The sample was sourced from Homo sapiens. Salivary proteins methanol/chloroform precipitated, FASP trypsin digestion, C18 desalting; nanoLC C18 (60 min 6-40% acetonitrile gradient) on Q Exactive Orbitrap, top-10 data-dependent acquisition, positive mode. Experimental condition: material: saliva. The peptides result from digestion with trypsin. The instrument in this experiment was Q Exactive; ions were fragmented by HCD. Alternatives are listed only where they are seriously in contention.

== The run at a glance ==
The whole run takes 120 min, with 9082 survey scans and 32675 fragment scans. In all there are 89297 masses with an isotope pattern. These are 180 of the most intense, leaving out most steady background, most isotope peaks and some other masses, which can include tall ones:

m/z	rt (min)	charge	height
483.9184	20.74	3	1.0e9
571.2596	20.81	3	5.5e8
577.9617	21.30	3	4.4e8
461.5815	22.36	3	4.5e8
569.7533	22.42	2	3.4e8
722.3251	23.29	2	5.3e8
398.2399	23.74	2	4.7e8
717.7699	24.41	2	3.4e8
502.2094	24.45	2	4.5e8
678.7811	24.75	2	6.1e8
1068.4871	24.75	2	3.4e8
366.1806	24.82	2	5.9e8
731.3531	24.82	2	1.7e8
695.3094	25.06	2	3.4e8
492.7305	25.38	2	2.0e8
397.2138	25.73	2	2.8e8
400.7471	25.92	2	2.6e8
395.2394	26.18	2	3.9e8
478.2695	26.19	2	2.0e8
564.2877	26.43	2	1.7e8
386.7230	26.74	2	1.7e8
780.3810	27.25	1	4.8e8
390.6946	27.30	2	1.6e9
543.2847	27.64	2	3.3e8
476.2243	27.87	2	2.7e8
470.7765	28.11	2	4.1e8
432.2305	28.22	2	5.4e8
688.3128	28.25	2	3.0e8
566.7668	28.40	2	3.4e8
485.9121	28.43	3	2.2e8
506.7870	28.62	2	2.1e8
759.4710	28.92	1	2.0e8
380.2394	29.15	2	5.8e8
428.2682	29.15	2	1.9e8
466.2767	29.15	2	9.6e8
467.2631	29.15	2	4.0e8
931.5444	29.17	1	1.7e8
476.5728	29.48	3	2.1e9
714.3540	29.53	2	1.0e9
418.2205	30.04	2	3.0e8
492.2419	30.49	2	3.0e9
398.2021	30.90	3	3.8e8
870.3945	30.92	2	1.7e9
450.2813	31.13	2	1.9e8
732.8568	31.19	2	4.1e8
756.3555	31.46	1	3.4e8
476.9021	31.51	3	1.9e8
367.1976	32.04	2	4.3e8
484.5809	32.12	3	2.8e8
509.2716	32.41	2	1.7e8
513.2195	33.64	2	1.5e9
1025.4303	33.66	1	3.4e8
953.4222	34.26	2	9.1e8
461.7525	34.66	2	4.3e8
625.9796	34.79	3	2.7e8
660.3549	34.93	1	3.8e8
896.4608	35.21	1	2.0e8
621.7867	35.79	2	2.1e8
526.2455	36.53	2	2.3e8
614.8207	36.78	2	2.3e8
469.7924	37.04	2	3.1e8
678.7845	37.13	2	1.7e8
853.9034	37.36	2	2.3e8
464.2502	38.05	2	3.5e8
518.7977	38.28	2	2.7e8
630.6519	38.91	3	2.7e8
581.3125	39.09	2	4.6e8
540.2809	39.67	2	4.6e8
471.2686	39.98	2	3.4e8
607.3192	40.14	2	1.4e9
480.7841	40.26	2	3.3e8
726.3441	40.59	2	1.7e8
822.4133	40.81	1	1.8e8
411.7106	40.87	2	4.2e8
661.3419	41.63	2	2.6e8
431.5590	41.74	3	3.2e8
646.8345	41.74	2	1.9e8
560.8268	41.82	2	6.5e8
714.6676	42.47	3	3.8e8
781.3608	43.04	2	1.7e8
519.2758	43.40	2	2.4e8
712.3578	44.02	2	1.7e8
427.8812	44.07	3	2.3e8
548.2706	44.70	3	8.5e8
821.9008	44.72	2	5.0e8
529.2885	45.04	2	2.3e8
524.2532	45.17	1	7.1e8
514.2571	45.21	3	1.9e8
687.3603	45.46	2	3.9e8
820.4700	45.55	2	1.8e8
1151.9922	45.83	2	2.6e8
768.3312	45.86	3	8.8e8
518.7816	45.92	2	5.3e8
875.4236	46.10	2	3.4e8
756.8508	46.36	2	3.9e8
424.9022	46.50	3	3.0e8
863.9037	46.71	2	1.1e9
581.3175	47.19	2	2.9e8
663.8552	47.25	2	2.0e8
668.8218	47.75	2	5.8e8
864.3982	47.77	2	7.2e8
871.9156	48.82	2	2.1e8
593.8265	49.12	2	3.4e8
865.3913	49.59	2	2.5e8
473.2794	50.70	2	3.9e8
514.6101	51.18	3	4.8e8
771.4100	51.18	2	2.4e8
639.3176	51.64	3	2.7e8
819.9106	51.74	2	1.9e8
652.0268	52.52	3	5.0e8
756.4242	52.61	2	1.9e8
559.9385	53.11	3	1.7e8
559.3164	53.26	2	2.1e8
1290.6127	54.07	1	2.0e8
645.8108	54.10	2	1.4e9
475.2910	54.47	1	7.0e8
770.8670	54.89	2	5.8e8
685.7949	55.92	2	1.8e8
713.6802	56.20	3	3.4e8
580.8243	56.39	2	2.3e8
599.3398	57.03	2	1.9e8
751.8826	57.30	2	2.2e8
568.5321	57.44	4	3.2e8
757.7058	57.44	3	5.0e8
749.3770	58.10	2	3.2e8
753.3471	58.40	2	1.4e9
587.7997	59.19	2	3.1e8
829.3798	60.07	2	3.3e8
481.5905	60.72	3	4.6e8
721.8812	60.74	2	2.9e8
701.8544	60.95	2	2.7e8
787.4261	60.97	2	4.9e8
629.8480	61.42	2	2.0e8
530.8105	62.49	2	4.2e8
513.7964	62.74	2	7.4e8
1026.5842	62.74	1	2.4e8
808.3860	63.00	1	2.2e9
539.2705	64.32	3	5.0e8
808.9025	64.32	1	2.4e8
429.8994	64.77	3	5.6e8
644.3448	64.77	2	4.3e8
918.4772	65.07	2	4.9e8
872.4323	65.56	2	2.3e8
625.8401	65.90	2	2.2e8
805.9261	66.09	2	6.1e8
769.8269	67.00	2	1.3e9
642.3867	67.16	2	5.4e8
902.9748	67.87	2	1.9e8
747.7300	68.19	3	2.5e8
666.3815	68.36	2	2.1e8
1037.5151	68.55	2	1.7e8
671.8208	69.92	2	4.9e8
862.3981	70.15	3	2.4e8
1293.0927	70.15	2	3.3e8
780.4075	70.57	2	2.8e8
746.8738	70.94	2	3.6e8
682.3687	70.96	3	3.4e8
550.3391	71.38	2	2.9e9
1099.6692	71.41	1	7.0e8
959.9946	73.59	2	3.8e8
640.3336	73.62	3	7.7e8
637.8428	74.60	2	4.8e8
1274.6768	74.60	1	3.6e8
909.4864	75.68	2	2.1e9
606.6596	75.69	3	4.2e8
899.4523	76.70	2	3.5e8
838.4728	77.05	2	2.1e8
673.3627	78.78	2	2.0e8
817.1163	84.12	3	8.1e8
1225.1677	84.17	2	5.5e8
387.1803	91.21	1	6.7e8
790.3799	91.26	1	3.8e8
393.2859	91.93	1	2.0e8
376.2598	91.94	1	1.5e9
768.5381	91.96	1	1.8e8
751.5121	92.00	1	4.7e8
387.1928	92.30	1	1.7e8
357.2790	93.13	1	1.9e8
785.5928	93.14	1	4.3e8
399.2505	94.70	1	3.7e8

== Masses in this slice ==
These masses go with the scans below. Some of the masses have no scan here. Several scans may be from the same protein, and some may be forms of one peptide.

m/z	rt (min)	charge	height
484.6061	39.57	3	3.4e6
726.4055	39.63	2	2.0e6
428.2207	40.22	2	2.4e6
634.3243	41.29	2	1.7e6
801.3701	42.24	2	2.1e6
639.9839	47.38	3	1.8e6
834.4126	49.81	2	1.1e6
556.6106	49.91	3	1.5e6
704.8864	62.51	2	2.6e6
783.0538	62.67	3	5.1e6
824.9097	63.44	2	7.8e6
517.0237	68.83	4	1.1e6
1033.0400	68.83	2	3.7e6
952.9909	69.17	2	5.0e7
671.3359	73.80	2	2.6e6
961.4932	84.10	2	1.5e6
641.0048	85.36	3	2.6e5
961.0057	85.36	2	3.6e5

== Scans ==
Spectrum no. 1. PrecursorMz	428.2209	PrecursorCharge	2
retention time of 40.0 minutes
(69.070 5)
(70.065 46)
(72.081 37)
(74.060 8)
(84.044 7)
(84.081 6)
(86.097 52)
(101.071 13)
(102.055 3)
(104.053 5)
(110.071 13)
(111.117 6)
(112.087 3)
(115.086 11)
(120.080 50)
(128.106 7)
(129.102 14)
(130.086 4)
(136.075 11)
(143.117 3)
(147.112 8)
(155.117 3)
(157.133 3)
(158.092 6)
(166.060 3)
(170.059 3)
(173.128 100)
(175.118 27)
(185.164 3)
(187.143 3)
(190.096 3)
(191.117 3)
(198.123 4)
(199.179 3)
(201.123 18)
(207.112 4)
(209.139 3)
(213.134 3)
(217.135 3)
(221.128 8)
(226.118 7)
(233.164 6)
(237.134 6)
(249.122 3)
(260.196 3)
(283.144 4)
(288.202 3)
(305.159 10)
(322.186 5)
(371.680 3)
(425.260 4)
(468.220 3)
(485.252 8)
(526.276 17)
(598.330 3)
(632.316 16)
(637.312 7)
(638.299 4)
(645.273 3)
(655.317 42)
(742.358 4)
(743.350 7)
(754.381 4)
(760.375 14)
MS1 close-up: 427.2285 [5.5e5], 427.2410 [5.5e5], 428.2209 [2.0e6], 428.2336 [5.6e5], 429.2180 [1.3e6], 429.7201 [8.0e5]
Putative peptide: unknown

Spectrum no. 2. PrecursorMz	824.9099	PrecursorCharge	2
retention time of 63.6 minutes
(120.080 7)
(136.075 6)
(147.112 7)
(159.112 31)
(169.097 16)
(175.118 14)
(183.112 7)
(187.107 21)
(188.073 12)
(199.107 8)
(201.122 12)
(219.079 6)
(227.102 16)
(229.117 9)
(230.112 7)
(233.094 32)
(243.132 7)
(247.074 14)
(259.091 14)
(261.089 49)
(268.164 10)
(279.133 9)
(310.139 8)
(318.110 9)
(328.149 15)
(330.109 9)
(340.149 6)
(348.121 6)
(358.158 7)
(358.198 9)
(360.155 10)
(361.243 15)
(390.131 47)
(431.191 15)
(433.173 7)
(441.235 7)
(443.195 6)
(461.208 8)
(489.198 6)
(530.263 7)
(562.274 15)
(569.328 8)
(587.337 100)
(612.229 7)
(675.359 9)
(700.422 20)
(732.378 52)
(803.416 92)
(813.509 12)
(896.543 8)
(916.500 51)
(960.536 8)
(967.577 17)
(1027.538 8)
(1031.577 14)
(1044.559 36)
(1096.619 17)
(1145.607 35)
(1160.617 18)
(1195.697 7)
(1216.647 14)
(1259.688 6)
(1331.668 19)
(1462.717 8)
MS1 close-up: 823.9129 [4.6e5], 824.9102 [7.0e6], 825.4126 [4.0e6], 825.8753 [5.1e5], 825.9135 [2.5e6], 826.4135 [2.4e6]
Putative peptide: unidentified

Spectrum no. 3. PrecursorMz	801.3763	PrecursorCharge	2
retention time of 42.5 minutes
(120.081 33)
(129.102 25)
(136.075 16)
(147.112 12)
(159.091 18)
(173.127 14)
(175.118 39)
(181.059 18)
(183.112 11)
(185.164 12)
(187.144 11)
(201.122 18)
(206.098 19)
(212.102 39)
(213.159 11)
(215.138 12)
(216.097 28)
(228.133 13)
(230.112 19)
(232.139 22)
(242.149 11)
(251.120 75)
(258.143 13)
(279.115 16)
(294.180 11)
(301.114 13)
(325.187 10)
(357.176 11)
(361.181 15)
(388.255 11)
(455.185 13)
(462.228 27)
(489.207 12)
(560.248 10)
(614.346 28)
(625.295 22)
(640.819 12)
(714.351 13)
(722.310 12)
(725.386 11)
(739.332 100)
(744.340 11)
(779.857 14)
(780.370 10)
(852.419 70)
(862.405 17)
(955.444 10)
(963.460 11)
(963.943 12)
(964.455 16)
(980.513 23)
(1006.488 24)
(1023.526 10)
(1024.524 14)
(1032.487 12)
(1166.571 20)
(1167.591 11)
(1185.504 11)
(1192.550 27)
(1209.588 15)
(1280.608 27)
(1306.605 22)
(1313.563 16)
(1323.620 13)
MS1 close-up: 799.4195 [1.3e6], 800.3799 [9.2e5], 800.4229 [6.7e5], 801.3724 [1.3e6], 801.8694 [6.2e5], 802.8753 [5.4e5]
Putative peptide: MFNGEK(+43.01)INYTEGR [75%] / (+43.01)-MFNGEKINYTEGR [15%]
Localization is not certain.
Explained peaks for the first candidate:
ion	m/z
y1	175.118
y2	232.139
y3	361.181
y4	462.228
y5	625.295
y6	739.332
y7	852.419
y8	1023.526
y10	1209.588
y11	1323.620
b2	279.115
y6-NH3	722.310
y8-NH3	1006.488
y10-NH3	1192.550
y11-NH3	1306.605
a2	251.120
internal IN	228.133
internal NGE	301.114
imm F	120.081
imm Y	136.075

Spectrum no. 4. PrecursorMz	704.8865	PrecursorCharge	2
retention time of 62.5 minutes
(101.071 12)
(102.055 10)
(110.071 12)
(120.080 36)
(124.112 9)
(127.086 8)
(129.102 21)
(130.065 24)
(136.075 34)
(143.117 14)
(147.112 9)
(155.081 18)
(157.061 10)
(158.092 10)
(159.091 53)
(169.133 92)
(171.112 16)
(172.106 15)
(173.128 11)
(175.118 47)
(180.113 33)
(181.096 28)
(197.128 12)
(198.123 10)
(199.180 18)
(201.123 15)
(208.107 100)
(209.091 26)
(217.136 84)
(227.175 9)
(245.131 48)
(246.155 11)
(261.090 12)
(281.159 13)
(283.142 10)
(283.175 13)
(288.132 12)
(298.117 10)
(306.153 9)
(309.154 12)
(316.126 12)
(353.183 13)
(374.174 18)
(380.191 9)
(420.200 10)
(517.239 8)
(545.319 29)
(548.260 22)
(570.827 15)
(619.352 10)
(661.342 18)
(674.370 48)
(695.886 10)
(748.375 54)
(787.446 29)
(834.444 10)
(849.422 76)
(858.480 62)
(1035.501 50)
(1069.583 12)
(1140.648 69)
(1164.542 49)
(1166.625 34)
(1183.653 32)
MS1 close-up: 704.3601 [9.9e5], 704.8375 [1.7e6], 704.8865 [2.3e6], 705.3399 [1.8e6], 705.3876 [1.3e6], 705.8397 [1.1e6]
Putative peptide: QPPGK(+43.01)ALEWLAR [70%] / (+43.01)-QPPGKALEWLAR [20%]
Localization is not certain.
Explained peaks for the first candidate:
ion	m/z
y1	175.118
y2	246.155
y4	545.319
y6	787.446
y7	858.480
y10	1183.653
b4	380.191
y1-NH3	158.092
y9-NH3	1069.583
y10-NH3	1166.625
b2-H2O	208.107
b2-NH3	209.091
a1	101.071
a2	198.123
precursor-H2O^2	695.886
imm E	102.055
imm W	159.091

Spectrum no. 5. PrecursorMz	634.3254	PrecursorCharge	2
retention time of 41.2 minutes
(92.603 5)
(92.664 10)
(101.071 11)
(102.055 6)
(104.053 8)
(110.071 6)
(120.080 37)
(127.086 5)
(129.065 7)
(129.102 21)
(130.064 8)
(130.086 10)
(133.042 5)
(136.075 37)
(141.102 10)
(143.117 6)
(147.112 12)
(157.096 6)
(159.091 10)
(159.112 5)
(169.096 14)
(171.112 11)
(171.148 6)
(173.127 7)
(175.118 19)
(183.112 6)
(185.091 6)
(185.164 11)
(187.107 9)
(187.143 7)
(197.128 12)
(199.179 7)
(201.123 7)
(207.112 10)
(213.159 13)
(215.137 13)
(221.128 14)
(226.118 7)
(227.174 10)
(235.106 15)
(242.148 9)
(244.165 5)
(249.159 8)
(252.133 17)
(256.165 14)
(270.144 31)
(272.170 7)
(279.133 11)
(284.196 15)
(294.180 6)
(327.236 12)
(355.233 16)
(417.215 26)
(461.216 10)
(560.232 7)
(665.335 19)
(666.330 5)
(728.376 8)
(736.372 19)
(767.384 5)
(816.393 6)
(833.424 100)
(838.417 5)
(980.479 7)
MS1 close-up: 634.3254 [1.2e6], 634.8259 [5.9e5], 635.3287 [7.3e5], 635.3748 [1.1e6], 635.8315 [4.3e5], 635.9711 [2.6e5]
Putative peptide: VSTFPAGSFQAR [99%]
Explained peaks:
ion	m/z
y1	175.118
y6	665.335
y7	736.372
y8	833.424
y8^2	417.215
b2	187.107
y8-NH3	816.393
b2-H2O	169.096
b3-H2O	270.144
a2	159.112
internal PAG	226.118
imm Q	101.071
imm F	120.080

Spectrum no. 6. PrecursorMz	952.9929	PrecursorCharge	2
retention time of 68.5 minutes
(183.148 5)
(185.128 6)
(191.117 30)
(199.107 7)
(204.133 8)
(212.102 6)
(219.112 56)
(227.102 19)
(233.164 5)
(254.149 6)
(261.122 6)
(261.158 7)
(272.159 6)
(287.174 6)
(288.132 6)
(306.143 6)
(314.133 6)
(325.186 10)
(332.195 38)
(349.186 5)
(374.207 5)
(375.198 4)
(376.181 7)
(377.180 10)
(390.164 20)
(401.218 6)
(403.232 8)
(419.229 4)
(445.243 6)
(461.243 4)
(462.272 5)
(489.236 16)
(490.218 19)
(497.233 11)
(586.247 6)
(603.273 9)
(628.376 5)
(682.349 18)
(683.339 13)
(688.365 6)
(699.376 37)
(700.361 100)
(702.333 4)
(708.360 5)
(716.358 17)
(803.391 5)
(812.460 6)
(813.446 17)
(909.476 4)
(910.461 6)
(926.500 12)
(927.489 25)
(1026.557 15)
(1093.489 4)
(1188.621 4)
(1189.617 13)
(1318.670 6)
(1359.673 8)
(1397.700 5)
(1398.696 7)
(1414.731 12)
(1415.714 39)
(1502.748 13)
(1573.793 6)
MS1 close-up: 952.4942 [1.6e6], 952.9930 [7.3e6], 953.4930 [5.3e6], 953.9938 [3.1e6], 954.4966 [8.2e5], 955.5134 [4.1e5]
Putative peptide: AFLASPEYVNLPIN(+0.98)GNGK [55%] / AFLASPEYVNLPINGN(+0.98)GK [35%]
Localization is not certain.
Explained peaks for the first candidate:
ion	m/z
y2	204.133
y4	375.198
y5	490.218
y7	700.361
y8	813.446
y9	927.489
y10	1026.557
y11	1189.617
y12	1318.670
y13	1415.714
y13^2	708.360
y14	1502.748
y15	1573.793
b2	219.112
b3	332.195
b4	403.232
b7	716.358
y7-NH3	683.339
y9-NH3	910.461
y13-H2O	1397.700
y13-NH3	1398.696
a2	191.117
a7	688.365
internal LA	185.128
internal PE-CO	199.107
internal PE	227.102
internal FL-CO	233.164
internal LAS-H2O	254.149
internal FL	261.158
internal LAS	272.159
internal SPE	314.133
internal NLP	325.186
internal YVN	377.180
internal PEY	390.164
internal FLAS	419.229
internal PEYV	489.236
internal PIN(+0.98)GN	497.233
internal PEYVN	603.273

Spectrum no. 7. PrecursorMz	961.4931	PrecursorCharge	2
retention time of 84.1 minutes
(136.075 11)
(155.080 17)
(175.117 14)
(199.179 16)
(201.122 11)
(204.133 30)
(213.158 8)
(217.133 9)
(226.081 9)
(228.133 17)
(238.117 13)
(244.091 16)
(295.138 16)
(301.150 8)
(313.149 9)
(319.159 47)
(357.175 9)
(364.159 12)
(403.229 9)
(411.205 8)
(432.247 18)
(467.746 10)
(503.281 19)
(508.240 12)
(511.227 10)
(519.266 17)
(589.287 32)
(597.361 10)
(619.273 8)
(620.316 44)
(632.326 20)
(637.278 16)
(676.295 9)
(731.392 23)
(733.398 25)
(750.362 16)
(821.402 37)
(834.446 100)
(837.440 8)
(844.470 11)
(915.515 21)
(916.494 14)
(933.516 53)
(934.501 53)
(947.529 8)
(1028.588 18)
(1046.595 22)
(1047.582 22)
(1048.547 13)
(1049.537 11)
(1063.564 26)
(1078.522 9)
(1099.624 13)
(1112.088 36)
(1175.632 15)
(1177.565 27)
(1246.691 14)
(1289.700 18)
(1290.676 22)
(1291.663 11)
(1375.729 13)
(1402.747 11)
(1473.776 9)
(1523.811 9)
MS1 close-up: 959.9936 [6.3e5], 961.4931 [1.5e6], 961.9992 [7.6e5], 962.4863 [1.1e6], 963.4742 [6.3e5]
Putative peptide: GPGTSFEFALAIVEALN(+0.98)GK [99%]
Explained peaks:
ion	m/z
y2	204.133
y3	319.159
y4	432.247
y5	503.281
y6	632.326
y7	731.392
y8	844.470
y9	915.515
y10	1028.588
y11	1099.624
y12	1246.691
y13	1375.729
b2	155.080
b4	313.149
b7	676.295
b11	1078.522
b13	1290.676
y3-H2O	301.150
b4-H2O	295.138
internal ALN(+0.98)G	357.175
internal FALA	403.229
internal PGTSFE	619.273

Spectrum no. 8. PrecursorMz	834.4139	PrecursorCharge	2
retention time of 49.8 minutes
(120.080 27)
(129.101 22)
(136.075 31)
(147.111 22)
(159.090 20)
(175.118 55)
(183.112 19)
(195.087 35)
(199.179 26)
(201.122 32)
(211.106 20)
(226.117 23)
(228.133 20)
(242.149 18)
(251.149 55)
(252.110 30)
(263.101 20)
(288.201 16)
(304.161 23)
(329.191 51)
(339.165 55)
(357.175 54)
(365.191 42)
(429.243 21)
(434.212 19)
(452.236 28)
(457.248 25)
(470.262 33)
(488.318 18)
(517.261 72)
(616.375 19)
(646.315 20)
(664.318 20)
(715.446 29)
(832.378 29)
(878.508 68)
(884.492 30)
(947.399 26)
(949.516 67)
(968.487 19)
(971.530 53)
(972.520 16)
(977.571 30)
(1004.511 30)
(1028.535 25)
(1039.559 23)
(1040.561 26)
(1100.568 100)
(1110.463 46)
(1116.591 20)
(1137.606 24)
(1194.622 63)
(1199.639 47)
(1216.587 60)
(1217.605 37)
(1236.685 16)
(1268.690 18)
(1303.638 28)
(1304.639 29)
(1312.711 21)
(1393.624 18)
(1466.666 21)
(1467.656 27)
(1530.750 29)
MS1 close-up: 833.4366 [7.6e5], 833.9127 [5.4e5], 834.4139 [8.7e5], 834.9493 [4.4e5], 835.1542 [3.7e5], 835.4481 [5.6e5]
Putative peptide: HGGLSPDLQSMEQIR [99%]
Explained peaks:
ion	m/z
y1	175.118
y2	288.201
y8	1004.511
y10	1216.587
y11	1303.638
y14	1530.750
b2	195.087
b3	252.110
b4	365.191
b5-H2O	434.212
y11 13C	1304.639

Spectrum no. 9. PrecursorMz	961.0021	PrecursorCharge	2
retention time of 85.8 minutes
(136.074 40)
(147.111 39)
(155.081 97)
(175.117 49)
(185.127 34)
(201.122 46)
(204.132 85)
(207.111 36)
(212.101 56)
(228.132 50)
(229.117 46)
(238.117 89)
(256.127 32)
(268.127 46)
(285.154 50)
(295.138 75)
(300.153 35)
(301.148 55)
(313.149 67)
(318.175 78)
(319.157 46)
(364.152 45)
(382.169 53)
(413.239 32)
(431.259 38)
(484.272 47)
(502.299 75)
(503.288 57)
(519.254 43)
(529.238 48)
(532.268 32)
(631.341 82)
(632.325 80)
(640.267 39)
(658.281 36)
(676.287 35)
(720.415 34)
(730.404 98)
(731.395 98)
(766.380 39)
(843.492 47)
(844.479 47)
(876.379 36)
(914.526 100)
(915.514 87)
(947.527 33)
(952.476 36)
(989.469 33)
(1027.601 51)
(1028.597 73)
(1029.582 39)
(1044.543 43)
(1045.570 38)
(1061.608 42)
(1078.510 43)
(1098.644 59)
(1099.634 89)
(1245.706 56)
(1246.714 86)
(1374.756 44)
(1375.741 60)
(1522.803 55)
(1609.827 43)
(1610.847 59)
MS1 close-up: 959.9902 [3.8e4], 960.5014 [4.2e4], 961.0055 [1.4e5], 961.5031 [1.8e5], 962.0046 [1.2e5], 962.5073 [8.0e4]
Relative to scan 7, this peptide measures about 0.98 Da lighter. Shared peaks include that scan's b2, b4, b7, b11 and y2. Shifted by that mass: scan 7's y3 to 318.175, y4 to 431.259, y5 to 502.299, y6 to 631.341, y7 to 730.404.
Putative peptide: GPGTSFEFALAIVEALNGK [99%]
Explained peaks:
ion	m/z
y1	147.111
y2	204.132
y3	318.175
y4	431.259
y5	502.299
y6	631.341
y7	730.404
y8	843.492
y9	914.526
y10	1027.601
y11	1098.644
y12	1245.706
y13	1374.756
b2	155.081
b3	212.101
b4	313.149
b7	676.287
b11	1078.510
y3-NH3	301.148
b4-H2O	295.138
b5-H2O	382.169
b6-H2O	529.238
b7-H2O	658.281
b9-H2O	876.379
b10-H2O	989.469
a4	285.154
precursor-NH3^2	952.476
internal AL	185.127
internal VE-CO	201.122
internal LN	228.132
internal VE	229.117
internal PGT-H2O	238.117
internal PGT	256.127
internal VEA	300.153
internal AIVE	413.239

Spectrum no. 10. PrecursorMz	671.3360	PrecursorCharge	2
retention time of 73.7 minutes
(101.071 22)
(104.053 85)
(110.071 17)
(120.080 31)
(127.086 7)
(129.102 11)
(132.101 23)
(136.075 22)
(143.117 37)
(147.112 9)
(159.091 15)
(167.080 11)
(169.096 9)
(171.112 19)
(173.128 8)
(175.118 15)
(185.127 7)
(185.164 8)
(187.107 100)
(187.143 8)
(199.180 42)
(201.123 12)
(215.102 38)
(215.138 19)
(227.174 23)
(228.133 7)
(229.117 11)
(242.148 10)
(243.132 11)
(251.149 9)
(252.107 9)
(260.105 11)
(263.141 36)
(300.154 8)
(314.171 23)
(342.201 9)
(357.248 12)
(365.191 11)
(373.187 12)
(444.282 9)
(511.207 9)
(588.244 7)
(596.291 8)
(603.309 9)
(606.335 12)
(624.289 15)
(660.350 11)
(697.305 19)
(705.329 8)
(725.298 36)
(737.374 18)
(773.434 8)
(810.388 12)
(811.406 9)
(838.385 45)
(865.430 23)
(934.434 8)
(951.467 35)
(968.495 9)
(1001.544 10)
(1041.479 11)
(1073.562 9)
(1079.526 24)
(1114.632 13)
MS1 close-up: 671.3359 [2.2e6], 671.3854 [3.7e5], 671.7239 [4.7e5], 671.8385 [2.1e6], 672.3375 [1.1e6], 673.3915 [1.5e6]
Putative peptide: DVMQNHLLQML [99%]
Explained peaks:
ion	m/z
y1	132.101
y2	263.141
b2	215.102
b5	588.244
b6	725.298
b7	838.385
b8	951.467
b9	1079.526
y3-H2O	373.187
b8-NH3	934.434
a2	187.107
a6	697.305
a7	810.388
internal NHL	365.191
internal MQNH	511.207
imm Q	101.071
imm M	104.053
imm H	110.071

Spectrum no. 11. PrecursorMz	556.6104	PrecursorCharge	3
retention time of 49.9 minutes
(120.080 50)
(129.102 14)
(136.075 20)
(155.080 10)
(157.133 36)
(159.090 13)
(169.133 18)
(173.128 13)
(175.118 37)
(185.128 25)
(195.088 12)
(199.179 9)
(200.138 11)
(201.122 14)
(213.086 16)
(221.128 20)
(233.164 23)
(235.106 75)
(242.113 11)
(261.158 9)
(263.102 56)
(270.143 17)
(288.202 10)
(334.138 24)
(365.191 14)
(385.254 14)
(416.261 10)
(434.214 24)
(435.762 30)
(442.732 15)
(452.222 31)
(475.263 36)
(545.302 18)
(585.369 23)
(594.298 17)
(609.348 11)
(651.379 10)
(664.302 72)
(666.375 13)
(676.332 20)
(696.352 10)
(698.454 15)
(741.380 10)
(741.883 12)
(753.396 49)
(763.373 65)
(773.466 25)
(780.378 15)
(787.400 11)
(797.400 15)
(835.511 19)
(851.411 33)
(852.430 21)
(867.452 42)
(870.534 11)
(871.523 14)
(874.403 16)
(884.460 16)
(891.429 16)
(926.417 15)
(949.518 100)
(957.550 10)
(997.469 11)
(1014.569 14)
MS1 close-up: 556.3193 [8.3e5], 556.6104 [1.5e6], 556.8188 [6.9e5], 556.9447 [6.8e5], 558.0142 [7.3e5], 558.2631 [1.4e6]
The same neutral mass as scan 8, in a different charge state and at about the same time. Shared peaks include scan 8's b2, b4, y1 and y2.
Putative peptide: HGGLSPDLQSMEQIR [99%]
Explained peaks:
ion	m/z
y1	175.118
y2	288.202
y3	416.261
y4	545.302
y6	763.373
y7	891.429
b2	195.088
b4	365.191
b5	452.222
b7	664.302
y7-NH3	874.403
b5-H2O	434.214

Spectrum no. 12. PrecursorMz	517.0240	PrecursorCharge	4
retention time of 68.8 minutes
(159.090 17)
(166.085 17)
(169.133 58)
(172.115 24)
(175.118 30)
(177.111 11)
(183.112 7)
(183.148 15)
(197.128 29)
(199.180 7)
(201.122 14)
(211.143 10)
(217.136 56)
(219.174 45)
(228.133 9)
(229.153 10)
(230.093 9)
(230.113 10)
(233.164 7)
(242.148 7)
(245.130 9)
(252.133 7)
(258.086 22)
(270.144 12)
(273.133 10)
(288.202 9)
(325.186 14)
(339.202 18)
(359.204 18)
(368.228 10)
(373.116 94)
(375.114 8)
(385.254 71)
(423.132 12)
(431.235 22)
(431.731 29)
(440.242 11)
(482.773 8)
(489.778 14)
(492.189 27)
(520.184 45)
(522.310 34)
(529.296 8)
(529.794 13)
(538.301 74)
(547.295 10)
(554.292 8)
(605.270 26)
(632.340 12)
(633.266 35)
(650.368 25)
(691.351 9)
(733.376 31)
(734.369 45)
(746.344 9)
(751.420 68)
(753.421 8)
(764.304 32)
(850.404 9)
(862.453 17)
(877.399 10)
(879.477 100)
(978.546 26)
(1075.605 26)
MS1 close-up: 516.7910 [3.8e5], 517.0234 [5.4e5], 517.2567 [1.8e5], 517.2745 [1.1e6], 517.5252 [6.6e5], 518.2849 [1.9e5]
Putative peptide: MIPC(+57.02)DFLIPVQTQHPIR [99%]
Explained peaks:
ion	m/z
y1	175.118
y2	288.202
y3	385.254
y4	522.310
y5	650.368
y6	751.420
y7	879.477
y7^2	440.242
y8	978.546
y8^2	489.778
y9	1075.605
y9^2	538.301
y9^3	359.204
y14^2	862.453
b2	245.130
b6	764.304
b7	877.399
y3-NH3	368.228
y7-H2O^2	431.235
y7-NH3^2	431.731
y9-H2O^2	529.296
y9-NH3^2	529.794
a2	217.136
internal PV-CO	169.133
internal IP-CO	183.148
internal PV	197.128
internal IP	211.143
internal VQ	228.133
internal QT	230.113
internal PVQ	325.186
internal PC(+57.02)D	373.116
internal C(+57.02)DF	423.132
internal PC(+57.02)DF	520.184
internal PVQTQ	554.292
internal PC(+57.02)DFL	633.266
internal PVQTQH	691.351

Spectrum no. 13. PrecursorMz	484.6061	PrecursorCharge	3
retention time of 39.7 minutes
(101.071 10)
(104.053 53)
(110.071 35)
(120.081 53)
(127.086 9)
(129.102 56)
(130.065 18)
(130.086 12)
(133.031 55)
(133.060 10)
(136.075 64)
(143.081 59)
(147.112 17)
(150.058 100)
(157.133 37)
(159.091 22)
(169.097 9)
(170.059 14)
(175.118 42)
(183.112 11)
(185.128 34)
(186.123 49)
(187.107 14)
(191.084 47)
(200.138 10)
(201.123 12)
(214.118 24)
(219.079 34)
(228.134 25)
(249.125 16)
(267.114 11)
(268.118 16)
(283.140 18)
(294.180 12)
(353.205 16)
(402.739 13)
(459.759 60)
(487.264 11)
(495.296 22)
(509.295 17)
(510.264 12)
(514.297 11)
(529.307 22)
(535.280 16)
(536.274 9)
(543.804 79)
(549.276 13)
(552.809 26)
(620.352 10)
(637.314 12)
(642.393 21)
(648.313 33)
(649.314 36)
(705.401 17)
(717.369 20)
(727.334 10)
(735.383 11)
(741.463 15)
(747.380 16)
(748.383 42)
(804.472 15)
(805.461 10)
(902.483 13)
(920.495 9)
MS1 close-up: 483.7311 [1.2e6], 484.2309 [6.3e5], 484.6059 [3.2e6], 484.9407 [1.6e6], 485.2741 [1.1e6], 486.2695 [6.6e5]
Putative peptide: LAGKPTHVNVSVVM [99%]
Explained peaks:
ion	m/z
y1	150.058
y2	249.125
b2	185.128
b7	705.401
b7^2	353.205
b8	804.472
b8^2	402.739
b9^2	459.759
b10^2	509.295
b11^2	552.809
b11-H2O^2	543.804
a2	157.133
internal PTHVN	549.276
imm M	104.053
imm H	110.071

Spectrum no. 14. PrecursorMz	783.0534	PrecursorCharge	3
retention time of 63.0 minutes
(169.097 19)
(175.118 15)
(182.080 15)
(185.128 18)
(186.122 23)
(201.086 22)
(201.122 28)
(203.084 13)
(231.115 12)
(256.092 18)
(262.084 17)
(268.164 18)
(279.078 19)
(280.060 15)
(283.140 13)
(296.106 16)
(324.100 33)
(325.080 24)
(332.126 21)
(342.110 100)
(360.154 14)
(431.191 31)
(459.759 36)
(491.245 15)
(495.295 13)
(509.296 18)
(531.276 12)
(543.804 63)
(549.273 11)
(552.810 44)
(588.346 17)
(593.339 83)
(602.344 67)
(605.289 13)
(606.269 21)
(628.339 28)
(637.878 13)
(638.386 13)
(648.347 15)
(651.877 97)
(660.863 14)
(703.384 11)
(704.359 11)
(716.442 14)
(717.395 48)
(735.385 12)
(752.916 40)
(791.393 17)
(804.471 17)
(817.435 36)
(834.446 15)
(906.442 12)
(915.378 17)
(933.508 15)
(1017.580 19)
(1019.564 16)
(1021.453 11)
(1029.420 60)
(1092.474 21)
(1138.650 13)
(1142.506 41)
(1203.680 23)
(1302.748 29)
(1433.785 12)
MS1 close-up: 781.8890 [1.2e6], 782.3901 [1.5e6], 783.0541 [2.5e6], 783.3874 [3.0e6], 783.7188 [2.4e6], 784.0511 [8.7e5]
Against scan 13, this peptide measures about 895.34 Da heavier. Recurring here: that scan's b2, b8, b9^2, b10^2 and b11^2.
Putative peptide: LAGKPTHVNVSVVMAEVDGTC(+57.02)Y [99%]
Explained peaks:
ion	m/z
y1	182.080
y2	342.110
b2	185.128
b8	804.471
b9^2	459.759
b10	1017.580
b10^2	509.296
b11^2	552.810
b12	1203.680
b12^2	602.344
b13	1302.748
b13^2	651.877
b14	1433.785
b14^2	717.395
b15^2	752.916
b16^2	817.435
y2-H2O	324.100
b11-H2O^2	543.804
b12-H2O^2	593.339
internal GK	186.122
internal AE	201.086
internal MA	203.084
internal VM	231.115
internal TC(+57.02)	262.084
internal MAE	332.126
internal VMAE	431.191
internal PTHVN	549.273
internal PTHVNV	648.347

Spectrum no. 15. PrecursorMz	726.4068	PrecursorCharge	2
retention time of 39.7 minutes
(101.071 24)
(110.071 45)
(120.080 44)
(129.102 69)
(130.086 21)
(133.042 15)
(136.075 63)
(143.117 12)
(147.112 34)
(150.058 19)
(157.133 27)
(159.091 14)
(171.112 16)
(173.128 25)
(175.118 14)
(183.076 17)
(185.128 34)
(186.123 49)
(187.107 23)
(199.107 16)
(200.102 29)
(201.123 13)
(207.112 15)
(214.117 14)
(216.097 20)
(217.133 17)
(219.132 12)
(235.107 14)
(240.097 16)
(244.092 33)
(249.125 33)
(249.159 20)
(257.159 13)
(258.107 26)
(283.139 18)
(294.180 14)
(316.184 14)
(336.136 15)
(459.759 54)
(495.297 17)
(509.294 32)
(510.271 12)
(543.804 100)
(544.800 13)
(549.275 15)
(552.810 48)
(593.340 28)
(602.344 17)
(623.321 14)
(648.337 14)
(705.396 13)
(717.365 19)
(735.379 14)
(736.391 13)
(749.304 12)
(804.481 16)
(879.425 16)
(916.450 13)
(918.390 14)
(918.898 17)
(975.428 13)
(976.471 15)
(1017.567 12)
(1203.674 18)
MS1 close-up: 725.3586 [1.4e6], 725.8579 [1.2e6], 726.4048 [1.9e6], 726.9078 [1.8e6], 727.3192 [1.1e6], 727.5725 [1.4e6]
The same neutral mass as scan 13, at another charge and at about the same time. Shared peaks include that scan's b2, b7, b9^2, b10^2, b11^2, y1 and y2.
Putative peptide: LAGKPTHVNVSVVM [99%]
Explained peaks:
ion	m/z
y1	150.058
y2	249.125
y6	648.337
b2	185.128
b7	705.396
b9^2	459.759
b10^2	509.294
b11^2	552.810
b12	1203.674
b12^2	602.344
b11-H2O^2	543.804
b12-H2O^2	593.340
a2	157.133
internal AGK	257.159
internal PTHVN	549.275
imm H	110.071

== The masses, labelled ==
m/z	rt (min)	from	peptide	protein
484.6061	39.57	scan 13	LAGKPTHVNVSVVM	IGHA1
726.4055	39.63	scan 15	LAGKPTHVNVSVVM	IGHA1
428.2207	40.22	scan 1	no label	-
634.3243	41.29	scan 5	VSTFPAGSFQAR	NECTIN4
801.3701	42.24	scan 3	MFNGEK(+43.01)INYTEGR (site uncertain)	GPI
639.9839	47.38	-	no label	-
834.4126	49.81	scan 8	HGGLSPDLQSMEQIR	PPP1CB (or a close relative)
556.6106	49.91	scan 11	HGGLSPDLQSMEQIR	PPP1CB (or a close relative)
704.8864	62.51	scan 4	QPPGK(+43.01)ALEWLAR (site uncertain)	IGHV2-70D
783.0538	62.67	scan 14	LAGKPTHVNVSVVMAEVDGTC(+57.02)Y	IGHA1
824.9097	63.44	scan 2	no label	-
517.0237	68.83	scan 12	MIPC(+57.02)DFLIPVQTQHPIR	GPI
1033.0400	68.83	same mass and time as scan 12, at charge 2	MIPC(+57.02)DFLIPVQTQHPIR	GPI
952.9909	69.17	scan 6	AFLASPEYVNLPIN(+0.98)GNGK (site uncertain)	GSTP1
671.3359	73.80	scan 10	DVMQNHLLQML	G6PD
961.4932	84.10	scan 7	GPGTSFEFALAIVEALN(+0.98)GK	PARK7
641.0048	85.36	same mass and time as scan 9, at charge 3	GPGTSFEFALAIVEALNGK	PARK7
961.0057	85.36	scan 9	GPGTSFEFALAIVEALNGK	PARK7

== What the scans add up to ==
- Scans 3 and 12: 2 peptides of Glucose-6-phosphate isomerase (GPI, P06744). These scans cover residues 84-96 and 401-417 of its 558 residues.
- Scans 13, 14 and 15: 2 peptides of Isoform 1 of Immunoglobulin heavy constant alpha 1 (IGHA1, P01876-1). These scans cover residues 332-353 of its 353 residues.